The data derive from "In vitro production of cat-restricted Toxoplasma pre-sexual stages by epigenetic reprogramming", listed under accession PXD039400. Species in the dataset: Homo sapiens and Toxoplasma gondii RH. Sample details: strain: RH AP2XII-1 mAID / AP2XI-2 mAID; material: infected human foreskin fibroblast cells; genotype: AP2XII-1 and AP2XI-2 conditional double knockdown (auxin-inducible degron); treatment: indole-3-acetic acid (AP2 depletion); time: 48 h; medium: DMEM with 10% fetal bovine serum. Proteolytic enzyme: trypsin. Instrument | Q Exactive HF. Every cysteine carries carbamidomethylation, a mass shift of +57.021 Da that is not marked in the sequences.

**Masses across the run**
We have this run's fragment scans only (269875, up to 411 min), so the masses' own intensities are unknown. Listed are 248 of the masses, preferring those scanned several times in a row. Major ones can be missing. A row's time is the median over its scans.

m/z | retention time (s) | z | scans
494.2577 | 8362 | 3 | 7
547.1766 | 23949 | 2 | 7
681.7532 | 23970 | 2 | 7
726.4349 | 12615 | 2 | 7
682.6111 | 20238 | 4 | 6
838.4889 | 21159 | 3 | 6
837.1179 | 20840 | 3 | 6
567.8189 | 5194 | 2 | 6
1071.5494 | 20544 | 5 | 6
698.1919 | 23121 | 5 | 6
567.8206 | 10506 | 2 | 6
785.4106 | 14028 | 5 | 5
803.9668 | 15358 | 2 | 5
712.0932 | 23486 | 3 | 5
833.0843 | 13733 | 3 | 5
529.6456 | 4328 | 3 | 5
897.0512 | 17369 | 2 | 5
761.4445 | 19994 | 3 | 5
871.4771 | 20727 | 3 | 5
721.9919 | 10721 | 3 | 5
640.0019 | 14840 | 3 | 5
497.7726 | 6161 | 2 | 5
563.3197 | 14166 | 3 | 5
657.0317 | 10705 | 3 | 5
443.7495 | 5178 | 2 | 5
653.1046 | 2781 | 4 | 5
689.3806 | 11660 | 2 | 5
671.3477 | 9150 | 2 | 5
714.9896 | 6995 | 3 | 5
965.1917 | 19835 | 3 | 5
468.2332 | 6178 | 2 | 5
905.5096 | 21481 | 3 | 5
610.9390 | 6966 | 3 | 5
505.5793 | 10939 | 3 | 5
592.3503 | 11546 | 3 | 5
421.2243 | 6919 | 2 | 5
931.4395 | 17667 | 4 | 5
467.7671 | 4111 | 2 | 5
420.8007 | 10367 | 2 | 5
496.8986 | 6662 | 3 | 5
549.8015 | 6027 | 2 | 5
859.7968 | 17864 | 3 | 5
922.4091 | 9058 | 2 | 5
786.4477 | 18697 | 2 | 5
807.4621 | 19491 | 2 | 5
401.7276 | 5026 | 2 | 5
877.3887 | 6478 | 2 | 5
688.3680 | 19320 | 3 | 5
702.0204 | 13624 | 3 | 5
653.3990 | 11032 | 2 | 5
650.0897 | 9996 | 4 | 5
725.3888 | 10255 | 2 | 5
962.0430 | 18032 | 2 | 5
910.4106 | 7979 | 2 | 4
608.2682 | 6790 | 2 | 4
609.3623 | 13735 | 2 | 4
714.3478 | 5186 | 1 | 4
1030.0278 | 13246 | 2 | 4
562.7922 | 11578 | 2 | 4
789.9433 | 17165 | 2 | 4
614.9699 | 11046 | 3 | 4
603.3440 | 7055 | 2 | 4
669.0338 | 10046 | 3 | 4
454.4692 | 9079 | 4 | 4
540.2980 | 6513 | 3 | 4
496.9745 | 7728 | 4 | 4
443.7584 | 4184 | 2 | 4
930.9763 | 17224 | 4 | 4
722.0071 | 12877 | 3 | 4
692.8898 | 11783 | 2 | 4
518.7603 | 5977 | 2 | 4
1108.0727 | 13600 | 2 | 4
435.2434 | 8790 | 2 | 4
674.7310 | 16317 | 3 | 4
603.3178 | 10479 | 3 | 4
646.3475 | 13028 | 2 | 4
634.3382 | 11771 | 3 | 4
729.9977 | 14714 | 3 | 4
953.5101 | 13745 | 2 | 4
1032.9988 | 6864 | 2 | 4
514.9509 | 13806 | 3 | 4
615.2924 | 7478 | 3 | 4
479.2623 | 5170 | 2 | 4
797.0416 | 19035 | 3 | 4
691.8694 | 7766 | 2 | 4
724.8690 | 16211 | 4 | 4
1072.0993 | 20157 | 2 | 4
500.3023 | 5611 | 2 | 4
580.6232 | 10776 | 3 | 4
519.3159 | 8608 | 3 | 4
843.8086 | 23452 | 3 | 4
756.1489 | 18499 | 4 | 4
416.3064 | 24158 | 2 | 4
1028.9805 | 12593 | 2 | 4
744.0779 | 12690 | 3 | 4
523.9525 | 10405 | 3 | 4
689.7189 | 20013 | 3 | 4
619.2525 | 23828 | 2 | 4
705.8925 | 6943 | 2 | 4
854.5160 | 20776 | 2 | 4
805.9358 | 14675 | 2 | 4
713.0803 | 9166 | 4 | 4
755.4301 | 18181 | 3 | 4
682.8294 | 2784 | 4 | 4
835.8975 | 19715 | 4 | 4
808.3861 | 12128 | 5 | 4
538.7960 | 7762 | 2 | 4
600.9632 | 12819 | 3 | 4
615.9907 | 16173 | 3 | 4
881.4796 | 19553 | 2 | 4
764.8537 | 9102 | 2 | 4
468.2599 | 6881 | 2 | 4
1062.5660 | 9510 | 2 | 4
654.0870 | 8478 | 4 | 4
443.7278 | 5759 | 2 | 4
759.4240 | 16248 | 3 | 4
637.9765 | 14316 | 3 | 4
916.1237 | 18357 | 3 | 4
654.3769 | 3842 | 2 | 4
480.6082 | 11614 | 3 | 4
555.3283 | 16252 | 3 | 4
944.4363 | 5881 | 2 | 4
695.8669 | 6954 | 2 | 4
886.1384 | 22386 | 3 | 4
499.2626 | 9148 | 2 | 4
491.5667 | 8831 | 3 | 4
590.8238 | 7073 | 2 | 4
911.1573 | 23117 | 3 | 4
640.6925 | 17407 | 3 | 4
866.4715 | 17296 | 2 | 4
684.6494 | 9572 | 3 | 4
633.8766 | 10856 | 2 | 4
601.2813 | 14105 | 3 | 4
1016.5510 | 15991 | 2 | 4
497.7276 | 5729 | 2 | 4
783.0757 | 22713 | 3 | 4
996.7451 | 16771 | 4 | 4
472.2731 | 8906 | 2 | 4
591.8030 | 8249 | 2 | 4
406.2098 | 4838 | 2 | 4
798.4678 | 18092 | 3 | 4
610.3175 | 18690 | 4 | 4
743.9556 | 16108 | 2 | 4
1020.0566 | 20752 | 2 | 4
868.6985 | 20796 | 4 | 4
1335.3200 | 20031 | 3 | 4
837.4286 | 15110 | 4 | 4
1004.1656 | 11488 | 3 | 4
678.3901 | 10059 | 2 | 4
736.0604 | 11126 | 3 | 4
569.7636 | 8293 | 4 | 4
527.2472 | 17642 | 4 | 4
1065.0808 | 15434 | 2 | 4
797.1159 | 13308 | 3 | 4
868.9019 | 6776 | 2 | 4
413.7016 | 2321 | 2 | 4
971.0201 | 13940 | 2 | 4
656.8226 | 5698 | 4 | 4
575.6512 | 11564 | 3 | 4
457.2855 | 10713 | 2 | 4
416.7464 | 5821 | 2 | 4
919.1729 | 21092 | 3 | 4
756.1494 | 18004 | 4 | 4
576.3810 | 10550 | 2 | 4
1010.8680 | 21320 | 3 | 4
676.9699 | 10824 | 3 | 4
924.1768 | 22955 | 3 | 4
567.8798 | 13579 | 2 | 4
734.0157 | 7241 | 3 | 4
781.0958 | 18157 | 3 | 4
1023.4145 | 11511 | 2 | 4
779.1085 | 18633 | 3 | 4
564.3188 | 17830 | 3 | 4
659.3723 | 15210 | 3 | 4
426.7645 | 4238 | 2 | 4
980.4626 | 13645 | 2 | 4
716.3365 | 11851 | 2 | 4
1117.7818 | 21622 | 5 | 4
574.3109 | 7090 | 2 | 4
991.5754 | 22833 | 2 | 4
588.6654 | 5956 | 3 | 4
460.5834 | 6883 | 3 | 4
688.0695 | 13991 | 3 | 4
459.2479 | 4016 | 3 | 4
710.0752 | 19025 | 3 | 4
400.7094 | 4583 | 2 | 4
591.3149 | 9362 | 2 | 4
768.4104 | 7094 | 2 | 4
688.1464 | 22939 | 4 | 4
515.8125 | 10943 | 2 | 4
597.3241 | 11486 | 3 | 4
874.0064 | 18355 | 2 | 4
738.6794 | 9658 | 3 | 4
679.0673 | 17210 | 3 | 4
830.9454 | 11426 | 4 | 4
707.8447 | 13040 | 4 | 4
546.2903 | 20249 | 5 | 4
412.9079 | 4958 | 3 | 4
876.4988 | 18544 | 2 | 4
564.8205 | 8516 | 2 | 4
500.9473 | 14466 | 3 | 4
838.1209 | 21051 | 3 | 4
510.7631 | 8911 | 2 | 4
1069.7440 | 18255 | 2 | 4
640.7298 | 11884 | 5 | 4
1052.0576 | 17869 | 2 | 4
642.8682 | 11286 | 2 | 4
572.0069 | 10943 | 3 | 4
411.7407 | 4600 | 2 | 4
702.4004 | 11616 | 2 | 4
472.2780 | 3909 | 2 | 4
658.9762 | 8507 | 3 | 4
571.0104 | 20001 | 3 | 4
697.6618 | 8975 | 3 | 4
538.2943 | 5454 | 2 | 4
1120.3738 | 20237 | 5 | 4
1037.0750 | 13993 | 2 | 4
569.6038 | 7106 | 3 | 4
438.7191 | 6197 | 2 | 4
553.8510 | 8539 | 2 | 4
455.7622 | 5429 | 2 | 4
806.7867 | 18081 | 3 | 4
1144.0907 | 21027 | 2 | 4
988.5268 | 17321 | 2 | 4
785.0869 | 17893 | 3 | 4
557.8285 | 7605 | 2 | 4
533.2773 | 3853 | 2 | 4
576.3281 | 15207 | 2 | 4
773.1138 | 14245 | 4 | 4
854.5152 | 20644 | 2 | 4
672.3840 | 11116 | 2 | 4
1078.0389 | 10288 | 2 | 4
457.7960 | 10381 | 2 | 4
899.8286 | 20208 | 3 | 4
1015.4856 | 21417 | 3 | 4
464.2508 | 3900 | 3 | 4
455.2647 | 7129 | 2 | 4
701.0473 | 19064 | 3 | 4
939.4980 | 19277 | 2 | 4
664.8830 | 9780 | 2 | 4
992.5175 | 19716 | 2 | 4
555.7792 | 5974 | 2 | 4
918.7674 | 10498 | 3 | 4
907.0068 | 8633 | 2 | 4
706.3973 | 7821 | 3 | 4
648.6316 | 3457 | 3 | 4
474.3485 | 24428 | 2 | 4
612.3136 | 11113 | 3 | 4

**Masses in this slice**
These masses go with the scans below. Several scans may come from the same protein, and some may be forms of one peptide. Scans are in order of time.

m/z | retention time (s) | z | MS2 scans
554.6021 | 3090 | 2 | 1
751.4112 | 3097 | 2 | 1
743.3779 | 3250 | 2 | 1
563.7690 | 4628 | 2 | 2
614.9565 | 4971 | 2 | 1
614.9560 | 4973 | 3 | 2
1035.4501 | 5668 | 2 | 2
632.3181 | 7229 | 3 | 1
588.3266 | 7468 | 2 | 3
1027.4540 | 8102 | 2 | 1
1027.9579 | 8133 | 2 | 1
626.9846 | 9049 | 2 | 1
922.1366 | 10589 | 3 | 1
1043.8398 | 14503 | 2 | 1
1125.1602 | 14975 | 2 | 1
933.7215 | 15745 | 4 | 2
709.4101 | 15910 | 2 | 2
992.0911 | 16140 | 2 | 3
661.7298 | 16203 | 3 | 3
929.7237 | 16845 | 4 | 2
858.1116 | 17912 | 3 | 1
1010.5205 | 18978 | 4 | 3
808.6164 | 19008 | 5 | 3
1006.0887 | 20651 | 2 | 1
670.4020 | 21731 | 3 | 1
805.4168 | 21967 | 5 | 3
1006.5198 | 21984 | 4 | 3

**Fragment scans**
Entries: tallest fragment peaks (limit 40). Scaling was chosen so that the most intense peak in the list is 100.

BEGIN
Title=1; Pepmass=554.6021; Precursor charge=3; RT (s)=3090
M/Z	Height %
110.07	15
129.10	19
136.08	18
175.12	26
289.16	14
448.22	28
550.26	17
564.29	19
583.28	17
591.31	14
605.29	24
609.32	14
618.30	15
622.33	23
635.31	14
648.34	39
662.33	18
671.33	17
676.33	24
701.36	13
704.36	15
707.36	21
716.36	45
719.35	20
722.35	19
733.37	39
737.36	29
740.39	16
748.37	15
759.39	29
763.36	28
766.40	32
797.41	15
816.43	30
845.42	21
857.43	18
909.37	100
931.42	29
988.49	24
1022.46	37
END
What each peak is: 136.08 [immonium Y] | 175.12 [y1] | 448.22 [y4] | 676.33 [y6] | 763.36 [y7]
Potential peptides:
  TVYMEKFSDIASDR, probability 70%

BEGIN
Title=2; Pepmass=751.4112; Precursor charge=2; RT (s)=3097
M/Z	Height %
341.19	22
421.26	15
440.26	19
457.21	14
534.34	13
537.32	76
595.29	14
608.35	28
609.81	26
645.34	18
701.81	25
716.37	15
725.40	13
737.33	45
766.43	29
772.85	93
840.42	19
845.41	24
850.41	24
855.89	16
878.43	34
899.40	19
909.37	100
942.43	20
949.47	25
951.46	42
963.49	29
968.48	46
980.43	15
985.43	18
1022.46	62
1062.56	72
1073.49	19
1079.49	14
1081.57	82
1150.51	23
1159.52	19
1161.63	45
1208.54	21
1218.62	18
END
What each peak is: 341.19 [y3] | 421.26 [b4] | 440.26 [y4] | 534.34 [b5] | 609.81 [y11^2] | 645.34 [y12^2] | 725.40 [y7] | 840.42 [y8] | 951.46 [y9-NH3] | 963.49 [b9] | 968.48 [y9] | 1062.56 [b10] | 1081.57 [y10] | 1161.63 [b11] | 1218.62 [y11]
Potential peptides:
  LVAHLQDEGVVHGK, probability 99%
Probably mixed in: HGEVHASFDVEHGAAPSSSSSSASAAPPPAR, 4+, precursor 750.85. Ions: 537.32 [y5] | 608.35 [y6] | 766.43 [y8] | 980.43 [b9] | 1079.49 [b10] | 1208.54 [b11]

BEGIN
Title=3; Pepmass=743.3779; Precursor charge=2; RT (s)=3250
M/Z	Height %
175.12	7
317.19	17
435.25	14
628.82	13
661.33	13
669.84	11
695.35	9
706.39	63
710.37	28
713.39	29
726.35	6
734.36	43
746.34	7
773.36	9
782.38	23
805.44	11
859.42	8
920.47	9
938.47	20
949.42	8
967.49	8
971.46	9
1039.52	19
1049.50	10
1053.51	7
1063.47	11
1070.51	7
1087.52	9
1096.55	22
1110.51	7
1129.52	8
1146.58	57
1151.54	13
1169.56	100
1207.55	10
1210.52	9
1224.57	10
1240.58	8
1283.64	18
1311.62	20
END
What each peak is: 175.12 [y1] | 317.19 [y3] | 435.25 [y8^2] | 661.33 [y12-NH3^2] | 669.84 [y12^2] | 713.39 [y7] | 734.36 [prec-H2O^2] | 773.36 [b6] | 967.49 [y9-NH3] | 1096.55 [y10-NH3] | 1151.54 [b10-H2O] | 1169.56 [b10] | 1283.64 [a12] | 1311.62 [b12]
Potential peptides:
  FPQEDRPLADAAR, probability 99%

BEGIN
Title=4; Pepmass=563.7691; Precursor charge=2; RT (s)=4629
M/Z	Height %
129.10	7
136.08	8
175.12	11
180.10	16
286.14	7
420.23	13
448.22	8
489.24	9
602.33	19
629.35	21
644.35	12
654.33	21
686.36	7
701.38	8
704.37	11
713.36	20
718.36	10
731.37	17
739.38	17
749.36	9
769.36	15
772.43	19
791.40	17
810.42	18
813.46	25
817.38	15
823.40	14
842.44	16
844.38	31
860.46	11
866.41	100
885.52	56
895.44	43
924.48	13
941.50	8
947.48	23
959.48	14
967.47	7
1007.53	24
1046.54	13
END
What each peak is: 129.10 [y1-H2O] | 420.23 [y3] | 654.33 [y5] | 769.36 [y6] | 866.41 [y7]
Potential peptides:
  IM(ox)PDSFCLK, probability 99%

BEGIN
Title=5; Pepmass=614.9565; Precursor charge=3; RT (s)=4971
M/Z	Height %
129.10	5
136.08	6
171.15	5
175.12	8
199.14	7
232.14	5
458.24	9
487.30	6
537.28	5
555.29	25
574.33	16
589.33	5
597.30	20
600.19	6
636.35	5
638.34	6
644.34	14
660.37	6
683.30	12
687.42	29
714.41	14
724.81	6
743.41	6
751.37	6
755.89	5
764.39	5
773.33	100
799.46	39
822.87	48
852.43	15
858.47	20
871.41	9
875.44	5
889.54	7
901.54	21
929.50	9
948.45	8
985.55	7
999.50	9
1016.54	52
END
What each peak is: 136.08 [immonium Y] | 171.15 [a2] | 175.12 [y1] | 199.14 [b2] | 232.14 [y2] | 458.24 [y4] | 537.28 [y5-H2O] | 555.29 [y5] | 638.34 [y6-H2O] | 724.81 [y12^2] | 773.33 [y13^2] | 822.87 [y14^2] | 948.45 [y8]
Potential peptides:
  VVVPAEYDEYTPPEGR plus a sodium ion in place of a proton (+21.982 Da), site not determined, probability 90%

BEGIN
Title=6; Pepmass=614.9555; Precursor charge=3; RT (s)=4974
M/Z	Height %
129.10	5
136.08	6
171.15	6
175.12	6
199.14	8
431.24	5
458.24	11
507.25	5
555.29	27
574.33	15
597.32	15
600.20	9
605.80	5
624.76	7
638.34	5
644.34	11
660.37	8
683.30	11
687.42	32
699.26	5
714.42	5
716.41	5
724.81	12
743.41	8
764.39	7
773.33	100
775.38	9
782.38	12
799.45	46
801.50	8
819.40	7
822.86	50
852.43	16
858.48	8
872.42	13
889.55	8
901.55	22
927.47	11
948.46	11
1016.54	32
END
Same precursor as scan 5 and at about the same time. A modification may sit on another residue here, which would move the fragments between the two sites. Recurring here: that scan's b2, y1, y4, y5, y12^2, y13^2 and y14^2.
What each peak is: 136.08 [immonium Y] | 171.15 [a2] | 175.12 [y1] | 199.14 [b2] | 458.24 [y4] | 555.29 [y5] | 624.76 [y10^2] | 724.81 [y12^2] | 773.33 [y13^2] | 819.40 [y7] | 822.86 [y14^2]
Potential peptides:
  VVVPAEYDEYTPPEGR and a sodium ion in place of a proton (+21.982 Da), position not fixed by the fragments, probability 90%

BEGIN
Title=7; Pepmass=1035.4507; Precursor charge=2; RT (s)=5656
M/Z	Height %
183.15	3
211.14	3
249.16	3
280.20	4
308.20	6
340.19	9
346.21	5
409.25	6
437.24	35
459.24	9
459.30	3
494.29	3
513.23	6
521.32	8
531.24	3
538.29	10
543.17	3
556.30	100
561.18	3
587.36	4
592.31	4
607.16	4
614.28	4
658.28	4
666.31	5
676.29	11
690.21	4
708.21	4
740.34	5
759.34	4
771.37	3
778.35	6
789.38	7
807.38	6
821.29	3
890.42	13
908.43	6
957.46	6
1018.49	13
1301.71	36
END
What each peak is: 183.15 [internal-PL-CO] | 211.14 [internal-PL] | 249.16 [a2] | 308.20 [internal-PPL] | 340.19 [internal-PLE] | 437.24 [internal-PPLE] | 538.29 [y5-H2O] | 556.30 [y5] | 676.29 [b7-H2O] | 789.38 [b8-H2O] | 807.38 [b8] | 890.42 [b9-H2O] | 908.43 [b9]
Potential peptides:
  LYSGDGTLTGGDDDM(ox)PPLET, probability 60%

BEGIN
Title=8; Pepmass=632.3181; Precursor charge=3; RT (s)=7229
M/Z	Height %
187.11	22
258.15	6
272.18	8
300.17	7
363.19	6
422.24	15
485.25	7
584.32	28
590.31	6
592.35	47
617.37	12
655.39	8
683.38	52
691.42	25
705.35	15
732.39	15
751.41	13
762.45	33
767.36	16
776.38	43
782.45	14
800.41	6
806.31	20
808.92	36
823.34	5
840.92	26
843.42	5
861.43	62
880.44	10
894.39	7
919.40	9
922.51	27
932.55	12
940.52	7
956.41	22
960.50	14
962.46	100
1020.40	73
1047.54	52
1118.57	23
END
What each peak is: 187.11 [a2] | 258.15 [y2-NH3] | 422.24 [y3] | 592.35 [y5] | 691.42 [y6] | 762.45 [y7] | 808.92 [y15-CH4SO^2] | 840.92 [y15^2] | 932.55 [y9] | 956.41 [b9-CH4SO] | 1020.40 [b9]
Potential peptides:
  DVDSM(ox)RNEGLAVGLFQK, probability 90%

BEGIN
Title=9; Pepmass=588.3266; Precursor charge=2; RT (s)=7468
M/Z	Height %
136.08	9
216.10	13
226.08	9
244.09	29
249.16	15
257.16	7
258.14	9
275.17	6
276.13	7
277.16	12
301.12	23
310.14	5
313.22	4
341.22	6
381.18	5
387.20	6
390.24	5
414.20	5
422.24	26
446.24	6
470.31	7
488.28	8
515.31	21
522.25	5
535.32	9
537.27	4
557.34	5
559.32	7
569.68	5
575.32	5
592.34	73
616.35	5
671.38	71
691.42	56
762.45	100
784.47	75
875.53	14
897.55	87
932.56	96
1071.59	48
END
Against scan 8, the neutral mass is about 719.29 Da lighter. Shared peaks include scan 8's y3, y5, y6, y7 and y9. Shifted by that mass: scan 8's b9 to 301.12 (b3 here).
What each peak is: 216.10 [a2] | 226.08 [b2-H2O] | 244.09 [b2] | 257.16 [y2-H2O] | 258.14 [y2-NH3] | 275.17 [y2] | 276.13 [internal-FQ] | 301.12 [b3] | 341.22 [internal-GLAV] | 414.20 [b4] | 422.24 [y3] | 446.24 [internal-GLFQ] | 535.32 [y4] | 575.32 [y5-NH3] | 592.34 [y5] | 691.42 [y6] | 762.45 [y7] | 875.53 [y8] | 932.56 [y9]
Potential peptides:
  NEGLAVGLFQK, probability 99%

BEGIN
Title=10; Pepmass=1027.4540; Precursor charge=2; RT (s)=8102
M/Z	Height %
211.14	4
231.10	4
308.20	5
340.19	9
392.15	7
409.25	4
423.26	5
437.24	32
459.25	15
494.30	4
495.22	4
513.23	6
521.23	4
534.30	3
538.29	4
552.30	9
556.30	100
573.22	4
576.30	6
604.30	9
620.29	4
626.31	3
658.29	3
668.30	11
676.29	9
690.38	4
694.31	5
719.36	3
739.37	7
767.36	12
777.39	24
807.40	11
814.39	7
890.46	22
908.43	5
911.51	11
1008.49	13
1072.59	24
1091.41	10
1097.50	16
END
What each peak is: 231.10 [y2-H2O] | 308.20 [internal-PPL] | 340.19 [internal-PLE] | 437.24 [internal-PPLE] | 459.25 [y4] | 538.29 [y5-H2O] | 556.30 [y5] | 676.29 [b7-H2O] | 694.31 [b7] | 807.40 [b8] | 908.43 [b9]
Potential peptides:
  LYSGDGTLTGGDDDMPPLET, probability 90%

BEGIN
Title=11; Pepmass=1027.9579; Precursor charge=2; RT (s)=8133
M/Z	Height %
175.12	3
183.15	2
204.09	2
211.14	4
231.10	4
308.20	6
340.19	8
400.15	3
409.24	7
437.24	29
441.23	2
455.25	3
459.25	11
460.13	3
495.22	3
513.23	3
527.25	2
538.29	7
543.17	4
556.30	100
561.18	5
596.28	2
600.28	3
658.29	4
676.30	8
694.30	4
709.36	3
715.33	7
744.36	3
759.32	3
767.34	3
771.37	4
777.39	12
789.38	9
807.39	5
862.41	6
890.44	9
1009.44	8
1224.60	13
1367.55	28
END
What each peak is: 183.15 [internal-PL-CO] | 211.14 [internal-PL] | 231.10 [y2-H2O] | 308.20 [internal-PPL] | 340.19 [internal-PLE] | 437.24 [internal-PPLE] | 441.23 [y4-H2O] | 459.25 [y4] | 538.29 [y5-H2O] | 556.30 [y5] | 676.30 [b7-H2O] | 694.30 [b7] | 789.38 [b8-H2O] | 807.39 [b8] | 1367.55 [b14]
Potential peptides:
  LYSGDGTLTGGDDDMPPLET at M+1, probability 90%

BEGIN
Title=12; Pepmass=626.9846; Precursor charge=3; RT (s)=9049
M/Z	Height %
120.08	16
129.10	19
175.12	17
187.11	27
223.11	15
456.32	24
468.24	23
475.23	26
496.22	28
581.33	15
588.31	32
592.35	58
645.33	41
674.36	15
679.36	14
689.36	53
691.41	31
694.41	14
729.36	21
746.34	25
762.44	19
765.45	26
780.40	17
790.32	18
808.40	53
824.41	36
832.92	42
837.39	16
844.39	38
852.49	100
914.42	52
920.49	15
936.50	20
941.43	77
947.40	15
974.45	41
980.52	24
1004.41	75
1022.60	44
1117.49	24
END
Against scan 8, this peptide measures about 16.00 Da lighter. The peaks in common include that scan's y5, y6 and y7. Moved by the same mass, divided by the ion's charge: scan 8's b9 to 1004.41, y15^2 to 832.92.
What each peak is: 120.08 [immonium F] | 129.10 [y1-H2O] | 187.11 [a2] | 592.35 [y5] | 691.41 [y6] | 729.36 [b14^2] | 762.44 [y7] | 824.41 [y15-NH3^2] | 832.92 [y15^2] | 947.40 [b8] | 1004.41 [b9] | 1117.49 [b10]
Potential peptides:
  DVDSMRNEGLAVGLFQK, probability 90%

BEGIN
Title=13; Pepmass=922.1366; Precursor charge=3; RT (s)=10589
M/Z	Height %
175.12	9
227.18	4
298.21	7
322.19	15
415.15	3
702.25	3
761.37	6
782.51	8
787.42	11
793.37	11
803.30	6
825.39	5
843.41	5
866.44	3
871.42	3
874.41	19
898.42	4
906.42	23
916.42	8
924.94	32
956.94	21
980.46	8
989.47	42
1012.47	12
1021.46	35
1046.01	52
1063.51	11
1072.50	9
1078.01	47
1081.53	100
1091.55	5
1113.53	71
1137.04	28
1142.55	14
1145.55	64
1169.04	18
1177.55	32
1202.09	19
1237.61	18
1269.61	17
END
What each peak is: 175.12 [y1] | 227.18 [b2] | 298.21 [b3] | 761.37 [y13-CH4SO^2] | 793.37 [y13^2] | 874.41 [y15-CH4SO^2] | 906.42 [y15^2] | 924.94 [y16-CH4SO^2] | 956.94 [y16^2] | 989.47 [y17-CH4SO^2] | 1012.47 [y17-H2O^2] | 1021.46 [y17^2] | 1046.01 [y18-CH4SO^2] | 1078.01 [y18^2] | 1081.53 [y19-CH4SO^2] | 1113.53 [y19^2] | 1145.55 [y20-CH4SO^2] | 1169.04 [y20-NH3^2] | 1177.55 [y20^2] | 1237.61 [y22-CH4SO^2] | 1269.61 [y22^2]
Potential peptides:
  LLALQAIETPEYREM(ox)EEQLSAASR, probability 90%

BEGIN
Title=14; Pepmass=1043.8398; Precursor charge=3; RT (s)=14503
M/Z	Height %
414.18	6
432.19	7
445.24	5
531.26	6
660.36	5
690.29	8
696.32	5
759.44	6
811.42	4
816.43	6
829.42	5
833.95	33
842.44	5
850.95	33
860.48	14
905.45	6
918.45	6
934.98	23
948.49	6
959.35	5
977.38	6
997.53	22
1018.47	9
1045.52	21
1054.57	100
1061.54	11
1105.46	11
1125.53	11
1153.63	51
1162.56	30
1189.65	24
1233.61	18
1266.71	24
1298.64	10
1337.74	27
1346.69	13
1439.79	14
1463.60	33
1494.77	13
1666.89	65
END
What each peak is: 414.18 [b4] | 660.36 [y6] | 690.29 [b6] | 759.44 [y7] | 833.95 [y16^2] | 860.48 [y8] | 918.45 [y18-NH3^2] | 997.53 [y9] | 1054.57 [y10] | 1105.46 [b10] | 1153.63 [y11] | 1266.71 [y12] | 1337.74 [y13] | 1463.60 [b14] | 1666.89 [y16]
Potential peptides:
  PGMQFEATDQATGEPMTALVGHTVLEATAR, probability 90%

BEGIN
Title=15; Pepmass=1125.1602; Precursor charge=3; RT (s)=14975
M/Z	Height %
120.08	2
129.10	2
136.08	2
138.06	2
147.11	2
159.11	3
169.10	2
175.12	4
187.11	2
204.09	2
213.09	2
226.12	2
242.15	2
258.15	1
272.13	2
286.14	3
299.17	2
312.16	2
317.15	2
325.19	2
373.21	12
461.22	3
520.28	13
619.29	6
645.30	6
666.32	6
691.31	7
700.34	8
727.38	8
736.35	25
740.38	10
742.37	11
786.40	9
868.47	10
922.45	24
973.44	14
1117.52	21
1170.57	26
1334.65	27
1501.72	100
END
What each peak is: nothing assigned
Potential peptides: none found

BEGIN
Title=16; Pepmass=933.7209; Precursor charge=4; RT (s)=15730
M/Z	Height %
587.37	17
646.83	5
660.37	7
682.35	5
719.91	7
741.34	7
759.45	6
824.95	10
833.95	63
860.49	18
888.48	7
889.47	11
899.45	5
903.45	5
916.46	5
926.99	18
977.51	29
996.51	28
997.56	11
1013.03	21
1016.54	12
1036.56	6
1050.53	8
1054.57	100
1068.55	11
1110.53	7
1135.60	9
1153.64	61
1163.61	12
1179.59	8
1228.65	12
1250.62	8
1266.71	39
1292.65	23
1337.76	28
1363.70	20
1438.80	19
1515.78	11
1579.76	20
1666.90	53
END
Against scan 14, this peptide measures about 602.36 Da heavier. Shared peaks include that scan's y7, y8, y10, y11, y12, y13, y16 and y16^2. Shifted by that mass: that scan's b4 to 1016.54 (b9 here), b6 to 1292.65 (b11 here).
What each peak is: 587.37 [b5] | 646.83 [b11^2] | 660.37 [y6] | 682.35 [b12^2] | 719.91 [y14^2] | 759.45 [y7] | 824.95 [y16-H2O^2] | 833.95 [y16^2] | 860.49 [y8] | 888.48 [b8] | 889.47 [y17-H2O^2] | 926.99 [y18^2] | 977.51 [y19^2] | 997.56 [y9] | 1013.03 [y20^2] | 1016.54 [b9] | 1036.56 [y10-H2O] | 1054.57 [y10] | 1068.55 [y21-NH3^2] | 1153.64 [y11] | 1163.61 [b10] | 1228.65 [b11-CH4SO] | 1266.71 [y12] | 1292.65 [b11] | 1337.76 [y13] | 1363.70 [b12] | 1438.80 [y14] | 1579.76 [b14] | 1666.90 [y16]
Potential peptides:
  IGLFRPGM(ox)QFEATDQATGEPMTALVGHTVLEATAR, probability 99%

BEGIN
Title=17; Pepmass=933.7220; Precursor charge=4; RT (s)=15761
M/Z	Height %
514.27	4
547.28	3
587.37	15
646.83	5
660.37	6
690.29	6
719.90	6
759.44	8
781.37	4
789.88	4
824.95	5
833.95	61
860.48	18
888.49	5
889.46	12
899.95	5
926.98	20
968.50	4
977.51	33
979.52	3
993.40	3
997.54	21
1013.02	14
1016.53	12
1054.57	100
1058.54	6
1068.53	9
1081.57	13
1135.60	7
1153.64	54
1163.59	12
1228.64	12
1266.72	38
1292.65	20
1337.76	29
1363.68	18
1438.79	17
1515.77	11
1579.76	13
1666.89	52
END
Same precursor as scan 16. Recurring here: scan 16's y13, y14, y14^2, y16, y16^2, y18^2, y19^2 and y20^2.
What each peak is: 514.27 [internal-PMTAL] | 547.28 [y5] | 587.37 [b5] | 646.83 [b11^2] | 660.37 [y6] | 719.90 [y14^2] | 759.44 [y7] | 781.37 [b14-H2O^2] | 824.95 [y16-H2O^2] | 833.95 [y16^2] | 860.48 [y8] | 888.49 [b8] | 889.46 [y17-H2O^2] | 926.98 [y18^2] | 968.50 [y19-H2O^2] | 977.51 [y19^2] | 979.52 [y9-H2O] | 997.54 [y9] | 1013.02 [y20^2] | 1016.53 [b9] | 1054.57 [y10] | 1068.53 [y21-NH3^2] | 1153.64 [y11] | 1163.59 [b10] | 1266.72 [y12] | 1292.65 [b11] | 1337.76 [y13] | 1363.68 [b12] | 1438.79 [y14] | 1515.77 [b14-CH4SO] | 1579.76 [b14] | 1666.89 [y16]
Potential peptides:
  IGLFRPGM(ox)QFEATDQATGEPMTALVGHTVLEATAR, probability 99%

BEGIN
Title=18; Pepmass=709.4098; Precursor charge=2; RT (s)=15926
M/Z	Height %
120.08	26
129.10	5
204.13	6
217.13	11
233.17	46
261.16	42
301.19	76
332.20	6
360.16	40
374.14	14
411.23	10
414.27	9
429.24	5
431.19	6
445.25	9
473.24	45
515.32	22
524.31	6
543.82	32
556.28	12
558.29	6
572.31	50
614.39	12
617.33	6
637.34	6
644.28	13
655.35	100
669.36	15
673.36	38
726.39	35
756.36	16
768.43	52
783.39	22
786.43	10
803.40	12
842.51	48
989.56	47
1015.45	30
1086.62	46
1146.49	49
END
What each peak is: 120.08 [immonium F] | 129.10 [y1-H2O] | 204.13 [y2] | 233.17 [a2] | 261.16 [b2] | 301.19 [y3] | 332.20 [b3] | 360.16 [internal-PFD] | 414.27 [y4] | 429.24 [internal-DLVT] | 431.19 [internal-APFD] | 473.24 [internal-PFDL] | 515.32 [y5] | 543.82 [y10^2] | 572.31 [internal-PFDLV] | 614.39 [y6] | 673.36 [internal-PFDLVT] | 786.43 [b7-H2O] | 842.51 [y8] | 989.56 [y9] | 1086.62 [y10]
Potential peptides:
  FLAPFDLVTIPGK, probability 99%

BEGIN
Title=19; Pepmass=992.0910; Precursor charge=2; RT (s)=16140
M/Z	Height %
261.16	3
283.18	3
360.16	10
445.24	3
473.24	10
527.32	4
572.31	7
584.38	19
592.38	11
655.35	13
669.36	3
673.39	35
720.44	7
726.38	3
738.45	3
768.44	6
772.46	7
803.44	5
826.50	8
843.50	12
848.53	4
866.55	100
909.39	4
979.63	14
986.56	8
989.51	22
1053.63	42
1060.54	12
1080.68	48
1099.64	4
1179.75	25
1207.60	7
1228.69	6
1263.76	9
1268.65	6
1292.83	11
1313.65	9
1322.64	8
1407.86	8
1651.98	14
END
Compared with scan 18, this peptide measures about 565.36 Da heavier. The peaks in common include that scan's b2. Moved by the same mass: scan 18's y3 to 866.55 (y8 here), y4 to 979.63 (y9 here), y5 to 1080.68 (y10 here), y6 to 1179.75 (y11 here), y8 to 1407.86 (y13 here).
What each peak is: 261.16 [b2] | 283.18 [internal-PGK] | 360.16 [internal-PFD] | 473.24 [internal-PFDL] | 572.31 [internal-PFDLV] | 584.38 [y5] | 592.38 [internal-PGKPLV] | 826.50 [y15^2] | 866.55 [y8] | 979.63 [y9] | 1080.68 [y10] | 1179.75 [y11] | 1292.83 [y12] | 1407.86 [y13] | 1651.98 [y15]
Potential peptides:
  FLAPFDLVTIPGKPLVQK, probability 99%

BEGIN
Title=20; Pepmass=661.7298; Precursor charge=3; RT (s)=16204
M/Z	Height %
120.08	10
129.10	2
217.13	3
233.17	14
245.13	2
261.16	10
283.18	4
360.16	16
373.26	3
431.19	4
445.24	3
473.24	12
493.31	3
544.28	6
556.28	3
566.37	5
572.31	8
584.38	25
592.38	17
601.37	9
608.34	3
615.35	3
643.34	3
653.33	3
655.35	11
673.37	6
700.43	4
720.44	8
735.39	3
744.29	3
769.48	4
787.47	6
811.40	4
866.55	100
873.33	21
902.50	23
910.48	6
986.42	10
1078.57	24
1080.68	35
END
Same neutral mass as scan 19, at another charge. The peaks in common include scan 19's b2, y5, y8 and y10.
What each peak is: 120.08 [immonium F] | 129.10 [y1-H2O] | 217.13 [internal-PF-CO] | 233.17 [a2] | 245.13 [internal-PF] | 261.16 [b2] | 283.18 [internal-PGK] | 360.16 [internal-PFD] | 431.19 [internal-APFD] | 473.24 [internal-PFDL] | 493.31 [internal-PGKPL] | 572.31 [internal-PFDLV] | 584.38 [y5] | 592.38 [internal-PGKPLV] | 866.55 [y8] | 1080.68 [y10]
Potential peptides:
  FLAPFDLVTIPGKPLVQK, probability 90%

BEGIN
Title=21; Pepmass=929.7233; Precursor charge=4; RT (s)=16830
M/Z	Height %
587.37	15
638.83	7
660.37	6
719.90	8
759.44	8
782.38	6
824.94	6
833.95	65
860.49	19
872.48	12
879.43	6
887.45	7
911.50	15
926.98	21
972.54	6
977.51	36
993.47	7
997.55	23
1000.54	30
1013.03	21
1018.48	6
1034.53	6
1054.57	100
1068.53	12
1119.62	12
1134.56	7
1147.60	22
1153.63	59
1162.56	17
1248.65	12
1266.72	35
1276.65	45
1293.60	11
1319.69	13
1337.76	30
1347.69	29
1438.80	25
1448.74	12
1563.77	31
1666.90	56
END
Compared with scan 16, this peptide measures about 15.99 Da lighter. Recurring here: that scan's y13, y14, y14^2, y16, y16^2, y18^2, y19^2 and y20^2. Shifted by that mass, divided by the ion's charge: that scan's b8 to 872.48, b9 to 1000.54, b10 to 1147.60, b11 to 1276.65, b11^2 to 638.83.
What each peak is: 587.37 [b5] | 638.83 [b11^2] | 660.37 [y6] | 719.90 [y14^2] | 759.44 [y7] | 782.38 [b14^2] | 824.94 [y16-H2O^2] | 833.95 [y16^2] | 860.49 [y8] | 872.48 [b8] | 926.98 [y18^2] | 972.54 [a9] | 977.51 [y19^2] | 997.55 [y9] | 1000.54 [b9] | 1013.03 [y20^2] | 1054.57 [y10] | 1068.53 [y21-NH3^2] | 1119.62 [a10] | 1134.56 [y22^2] | 1147.60 [b10] | 1153.63 [y11] | 1248.65 [a11] | 1266.72 [y12] | 1276.65 [b11] | 1319.69 [a12] | 1337.76 [y13] | 1347.69 [b12] | 1438.80 [y14] | 1448.74 [b13] | 1563.77 [b14] | 1666.90 [y16]
Potential peptides:
  IGLFRPGMQFEATDQATGEPMTALVGHTVLEATAR, probability 99%

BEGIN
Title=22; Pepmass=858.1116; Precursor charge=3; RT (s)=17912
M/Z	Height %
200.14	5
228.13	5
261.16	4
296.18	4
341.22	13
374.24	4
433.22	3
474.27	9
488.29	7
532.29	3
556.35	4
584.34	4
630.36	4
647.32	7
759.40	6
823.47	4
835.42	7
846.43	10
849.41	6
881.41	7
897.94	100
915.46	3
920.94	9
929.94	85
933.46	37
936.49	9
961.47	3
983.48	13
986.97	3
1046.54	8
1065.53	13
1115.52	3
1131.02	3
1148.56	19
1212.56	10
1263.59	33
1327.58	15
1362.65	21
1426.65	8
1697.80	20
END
What each peak is: 200.14 [a2] | 228.13 [b2] | 341.22 [b3] | 374.24 [internal-LLF] | 433.22 [internal-PPTH] | 474.27 [y4] | 488.29 [b4] | 532.29 [internal-PPTHV] | 584.34 [b5-NH3] | 647.32 [internal-PPTHVD] | 835.42 [y7] | 849.41 [y15-CH4SO^2] | 881.41 [y15^2] | 897.94 [y16-CH4SO^2] | 920.94 [y16-H2O^2] | 929.94 [y16^2] | 936.49 [y8] | 1065.53 [y9] | 1148.56 [y10-CH4SO] | 1212.56 [y10] | 1263.59 [y11-CH4SO] | 1327.58 [y11] | 1362.65 [y12-CH4SO] | 1426.65 [y12]
Potential peptides:
  NLLFLLPPTHVDM(ox)ETFVDEIGR, probability 99%
Probably mixed in: KRADVDEFPGVAHLVSDEYEQISSEALEAAR, 4+, precursor 858.68. Ions: 630.36 [y6] | 846.43 [y8] | 933.46 [y9] | 961.47 [b8]

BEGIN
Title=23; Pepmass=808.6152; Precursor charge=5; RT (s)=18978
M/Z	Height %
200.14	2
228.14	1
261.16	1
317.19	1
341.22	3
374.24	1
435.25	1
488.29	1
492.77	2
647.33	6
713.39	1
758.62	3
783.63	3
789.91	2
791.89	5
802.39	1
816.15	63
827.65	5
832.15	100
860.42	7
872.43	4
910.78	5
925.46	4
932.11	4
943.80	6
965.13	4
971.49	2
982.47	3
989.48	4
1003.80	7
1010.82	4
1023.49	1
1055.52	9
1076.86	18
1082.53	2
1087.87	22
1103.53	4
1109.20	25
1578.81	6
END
Relative to scan 22, the neutral mass is about 1466.73 Da heavier. The peaks in common include that scan's b2, b3 and b4.
What each peak is: 200.14 [a2] | 228.14 [b2] | 317.19 [y3] | 341.22 [b3] | 374.24 [internal-LLF] | 435.25 [y8^2] | 488.29 [b4] | 492.77 [y9^2] | 713.39 [y7] | 932.11 [y24^3] | 965.13 [y25^3] | 1010.82 [y26^3] | 1076.86 [y28^3] | 1109.20 [y29^3]
Potential peptides:
  NLLFLLPPTHVDM(ox)ETFVDEIGRFPQEDRPLADAAR, probability 90%

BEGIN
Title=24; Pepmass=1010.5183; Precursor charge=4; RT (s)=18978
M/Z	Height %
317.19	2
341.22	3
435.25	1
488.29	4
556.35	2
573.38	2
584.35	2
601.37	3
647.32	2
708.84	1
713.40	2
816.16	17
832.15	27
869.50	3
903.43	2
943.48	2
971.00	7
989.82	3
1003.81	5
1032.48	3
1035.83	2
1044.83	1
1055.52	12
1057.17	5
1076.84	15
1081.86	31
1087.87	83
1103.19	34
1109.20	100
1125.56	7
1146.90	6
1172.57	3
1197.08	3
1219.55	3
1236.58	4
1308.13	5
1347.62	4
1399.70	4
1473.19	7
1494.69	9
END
Same neutral mass as scan 23, at another charge and at about the same time. Shared peaks include scan 23's b3, b4, y3, y8^2, y28^3 and y29^3.
What each peak is: 317.19 [y3] | 341.22 [b3] | 435.25 [y8^2] | 488.29 [b4] | 573.38 [a5] | 584.35 [b5-NH3] | 601.37 [b5] | 647.32 [internal-PPTHVD] | 869.50 [y8] | 971.00 [y17^2] | 1076.84 [y28^3] | 1109.20 [y29^3] | 1146.90 [y30^3]
Potential peptides:
  NLLFLLPPTHVDM(ox)ETFVDEIGRFPQEDRPLADAAR, probability 90%

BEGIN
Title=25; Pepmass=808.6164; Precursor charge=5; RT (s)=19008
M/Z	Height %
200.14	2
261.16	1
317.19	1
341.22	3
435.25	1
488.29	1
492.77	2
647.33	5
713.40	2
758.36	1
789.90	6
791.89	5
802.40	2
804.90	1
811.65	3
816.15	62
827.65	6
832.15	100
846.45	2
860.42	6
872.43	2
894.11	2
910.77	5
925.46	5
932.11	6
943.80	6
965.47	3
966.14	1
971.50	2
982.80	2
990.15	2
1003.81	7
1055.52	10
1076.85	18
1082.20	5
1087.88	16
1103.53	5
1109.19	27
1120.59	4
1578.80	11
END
Same neutral mass as scan 24, in a different charge state. The peaks in common include that scan's b3, b4, y3, y8^2 and y28^3.
What each peak is: 200.14 [a2] | 317.19 [y3] | 341.22 [b3] | 435.25 [y8^2] | 488.29 [b4] | 492.77 [y9^2] | 713.40 [y7] | 932.11 [y24^3] | 1076.85 [y28^3]
Potential peptides:
  NLLFLLPPTHVDM(ox)ETFVDEIGRFPQEDRPLADAAR, probability 90%

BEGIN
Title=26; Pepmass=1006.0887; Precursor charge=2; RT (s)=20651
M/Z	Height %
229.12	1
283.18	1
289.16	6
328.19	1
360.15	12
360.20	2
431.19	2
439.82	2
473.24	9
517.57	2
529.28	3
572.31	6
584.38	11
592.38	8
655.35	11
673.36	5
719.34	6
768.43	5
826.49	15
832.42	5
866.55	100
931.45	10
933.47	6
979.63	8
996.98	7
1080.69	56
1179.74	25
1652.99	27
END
What each peak is: 229.12 [internal-DL] | 283.18 [internal-PGK] | 289.16 [b2] | 328.19 [internal-DLV] | 360.20 [b3] | 431.19 [internal-APFD] | 473.24 [internal-PFDL] | 572.31 [internal-PFDLV] | 584.38 [y5] | 592.38 [internal-PGKPLV] | 673.36 [internal-PFDLVT] | 719.34 [b6] | 826.49 [y15^2] | 832.42 [b7] | 866.55 [y8] | 979.63 [y9] | 1080.69 [y10] | 1179.74 [y11]
Potential peptides:
  (fo)-FLAPFDLVTIPGKPLVQK, probability 35%

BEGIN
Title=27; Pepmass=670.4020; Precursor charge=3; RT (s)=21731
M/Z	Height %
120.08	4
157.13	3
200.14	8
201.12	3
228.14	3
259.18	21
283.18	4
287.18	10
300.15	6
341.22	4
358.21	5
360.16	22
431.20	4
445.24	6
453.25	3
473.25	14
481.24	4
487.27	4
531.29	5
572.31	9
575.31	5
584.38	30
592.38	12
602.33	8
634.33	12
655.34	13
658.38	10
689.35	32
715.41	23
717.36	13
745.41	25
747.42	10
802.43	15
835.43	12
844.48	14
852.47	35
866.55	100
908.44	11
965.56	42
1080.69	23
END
What each peak is: 120.08 [immonium F] | 259.18 [a2] | 283.18 [internal-PGK] | 287.18 [b2] | 341.22 [internal-LVQ] | 358.21 [b3] | 360.16 [internal-PFD] | 431.20 [internal-APFD] | 572.31 [internal-PFDLV] | 584.38 [y5] | 592.38 [internal-PGKPLV] | 717.36 [b6] | 866.55 [y8] | 1080.69 [y10]
Potential peptides:
  (+26)-FLAPFDLVTIPGKPLVQK, probability 40%

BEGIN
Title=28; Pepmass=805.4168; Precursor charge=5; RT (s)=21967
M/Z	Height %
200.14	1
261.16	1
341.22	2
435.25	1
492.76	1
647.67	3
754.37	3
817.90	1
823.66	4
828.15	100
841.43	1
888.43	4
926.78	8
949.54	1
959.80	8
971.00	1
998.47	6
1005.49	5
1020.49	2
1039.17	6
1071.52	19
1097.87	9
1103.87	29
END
Against scan 23, the neutral mass is about 15.99 Da lighter. Shared peaks include that scan's b3, y8^2 and y9^2. Shifted by that mass, divided by the ion's charge: scan 23's y24^3 to 926.78, y25^3 to 959.80, y26^3 to 1005.49, y28^3 to 1071.52, y29^3 to 1103.87.
What each peak is: 200.14 [a2] | 261.16 [internal-LF] | 341.22 [b3] | 435.25 [y8^2] | 492.76 [y9^2] | 647.67 [y17^3] | 841.43 [y15-NH3^2] | 888.43 [y23^3] | 926.78 [y24^3] | 959.80 [y25^3] | 971.00 [y17^2] | 1005.49 [y26^3] | 1039.17 [y27^3] | 1071.52 [y28^3] | 1103.87 [y29^3]
Potential peptides:
  NLLFLLPPTHVDMETFVDEIGRFPQEDRPLADAAR, probability 90%

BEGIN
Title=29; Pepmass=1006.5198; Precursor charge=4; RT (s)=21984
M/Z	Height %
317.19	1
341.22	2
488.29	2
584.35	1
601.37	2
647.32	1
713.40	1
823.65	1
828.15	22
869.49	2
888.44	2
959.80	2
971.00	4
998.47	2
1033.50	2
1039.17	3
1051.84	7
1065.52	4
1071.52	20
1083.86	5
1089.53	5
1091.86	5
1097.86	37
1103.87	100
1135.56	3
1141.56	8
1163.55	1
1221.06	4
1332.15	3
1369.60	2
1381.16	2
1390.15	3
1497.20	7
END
The same neutral mass as scan 28, at another charge and at about the same time. Recurring here: scan 28's b3, y17^2, y23^3, y25^3, y27^3, y28^3 and y29^3.
What each peak is: 317.19 [y3] | 341.22 [b3] | 488.29 [b4] | 584.35 [b5-NH3] | 601.37 [b5] | 647.32 [internal-PPTHVD] | 713.40 [y7] | 869.49 [y8] | 888.44 [y23^3] | 959.80 [y25^3] | 971.00 [y17^2] | 1039.17 [y27^3] | 1071.52 [y28^3] | 1103.87 [y29^3] | 1141.56 [y30^3] | 1332.15 [y23^2] | 1381.16 [y24-NH3^2]
Potential peptides:
  NLLFLLPPTHVDMETFVDEIGRFPQEDRPLADAAR, probability 90%

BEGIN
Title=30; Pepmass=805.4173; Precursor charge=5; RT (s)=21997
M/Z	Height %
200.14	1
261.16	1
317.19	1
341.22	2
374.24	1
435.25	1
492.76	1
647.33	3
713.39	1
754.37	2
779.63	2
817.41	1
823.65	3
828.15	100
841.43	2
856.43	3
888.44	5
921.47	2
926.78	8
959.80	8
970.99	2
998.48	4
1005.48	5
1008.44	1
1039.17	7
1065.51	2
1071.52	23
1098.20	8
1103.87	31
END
Same neutral mass as scan 29, at another charge and at about the same time. Shared peaks include that scan's y3, y7, y17^2, y23^3, y25^3, y27^3, y28^3 and y29^3.
What each peak is: 200.14 [a2] | 261.16 [internal-LF] | 317.19 [y3] | 341.22 [b3] | 374.24 [internal-LLF] | 435.25 [y8^2] | 492.76 [y9^2] | 713.39 [y7] | 841.43 [y15-NH3^2] | 888.44 [y23^3] | 926.78 [y24^3] | 959.80 [y25^3] | 970.99 [y17^2] | 1005.48 [y26^3] | 1039.17 [y27^3] | 1071.52 [y28^3] | 1103.87 [y29^3]
Potential peptides:
  NLLFLLPPTHVDMETFVDEIGRFPQEDRPLADAAR, probability 90%

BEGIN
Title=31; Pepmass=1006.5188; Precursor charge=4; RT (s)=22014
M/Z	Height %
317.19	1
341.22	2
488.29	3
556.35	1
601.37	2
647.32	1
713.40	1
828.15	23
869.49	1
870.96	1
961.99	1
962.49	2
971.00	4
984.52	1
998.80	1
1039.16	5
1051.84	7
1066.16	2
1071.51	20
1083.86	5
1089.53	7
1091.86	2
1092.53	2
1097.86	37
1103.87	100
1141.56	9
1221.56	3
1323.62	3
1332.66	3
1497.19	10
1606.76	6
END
Same neutral mass as scan 28, in a different charge state. Shared peaks include that scan's b3, y17^2, y27^3, y28^3 and y29^3.
What each peak is: 317.19 [y3] | 341.22 [b3] | 488.29 [b4] | 601.37 [b5] | 647.32 [internal-PPTHVD] | 713.40 [y7] | 869.49 [y8] | 961.99 [y17-H2O^2] | 962.49 [y17-NH3^2] | 971.00 [y17^2] | 984.52 [y9] | 1039.16 [y27^3] | 1071.51 [y28^3] | 1103.87 [y29^3] | 1141.56 [y30^3] | 1323.62 [y23-NH3^2] | 1606.76 [y28^2]
Potential peptides:
  NLLFLLPPTHVDMETFVDEIGRFPQEDRPLADAAR, probability 90%

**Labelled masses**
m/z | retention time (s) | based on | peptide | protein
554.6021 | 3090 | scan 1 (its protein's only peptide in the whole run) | TVYMEKFSDIASDR (uncertain) | Uncharacterized protein (B9PUA3), if the peptide is right (rests on one peptide)
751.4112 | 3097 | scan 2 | LVAHLQDEGVVHGK | ROP4
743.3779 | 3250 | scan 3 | FPQEDRPLADAAR | ROP4
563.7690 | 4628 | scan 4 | IM(ox)PDSFCLK | ROP4
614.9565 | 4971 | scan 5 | VVVPAEYDEYTPPEGR + a sodium ion in place of a proton (+21.982 Da) (site open) | ROP4
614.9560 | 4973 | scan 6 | VVVPAEYDEYTPPEGR, carrying a sodium ion in place of a proton (+21.982 Da) at an undetermined site | ROP4
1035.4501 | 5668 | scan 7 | LYSGDGTLTGGDDDM(ox)PPLET (uncertain) | ROP4, if the peptide is right
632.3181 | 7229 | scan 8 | DVDSM(ox)RNEGLAVGLFQK | ROP4
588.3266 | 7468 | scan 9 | NEGLAVGLFQK | ROP4
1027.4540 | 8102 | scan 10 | LYSGDGTLTGGDDDMPPLET | ROP4
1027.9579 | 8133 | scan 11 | LYSGDGTLTGGDDDMPPLET at M+1 | ROP4
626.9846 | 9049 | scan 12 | DVDSMRNEGLAVGLFQK | ROP4
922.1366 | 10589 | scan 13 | LLALQAIETPEYREM(ox)EEQLSAASR | ROP4
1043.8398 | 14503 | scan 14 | PGMQFEATDQATGEPMTALVGHTVLEATAR | ROP4
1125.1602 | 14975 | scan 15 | not assigned | -
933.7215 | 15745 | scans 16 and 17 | IGLFRPGM(ox)QFEATDQATGEPMTALVGHTVLEATAR | ROP4
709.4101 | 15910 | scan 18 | FLAPFDLVTIPGK | ROP4
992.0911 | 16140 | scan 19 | FLAPFDLVTIPGKPLVQK | ROP4
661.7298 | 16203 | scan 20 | FLAPFDLVTIPGKPLVQK | ROP4
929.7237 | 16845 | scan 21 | IGLFRPGMQFEATDQATGEPMTALVGHTVLEATAR | ROP4
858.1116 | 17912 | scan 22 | NLLFLLPPTHVDM(ox)ETFVDEIGR | ROP4
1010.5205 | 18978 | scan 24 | NLLFLLPPTHVDM(ox)ETFVDEIGRFPQEDRPLADAAR | ROP4
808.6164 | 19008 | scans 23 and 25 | NLLFLLPPTHVDM(ox)ETFVDEIGRFPQEDRPLADAAR | ROP4
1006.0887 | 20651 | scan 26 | (fo)-FLAPFDLVTIPGKPLVQK (only a guess) | ROP4, if the peptide is right
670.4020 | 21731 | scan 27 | (+26)-FLAPFDLVTIPGKPLVQK (only a guess) | ROP4, if the peptide is right
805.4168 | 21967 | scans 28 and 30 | NLLFLLPPTHVDMETFVDEIGRFPQEDRPLADAAR | ROP4
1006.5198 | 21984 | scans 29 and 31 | NLLFLLPPTHVDMETFVDEIGRFPQEDRPLADAAR | ROP4

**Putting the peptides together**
- Scans 2, 3, 4, 5, 6, 8, 9, 10, 11, 12, 13, 14, 16, 17, 18, 19, 20, 21, 22, 23, 24, 25, 28, 29, 30 and 31: 14 peptides of Rhoptry protein 4 (ROP4, Q5Y808, Toxoplasma gondii). These scans cover residues 265-316, 329-346, 358-392, 402-424, 444-459 and 535-578 of its 578 residues. Scans 7, 26 and 27 may belong here too.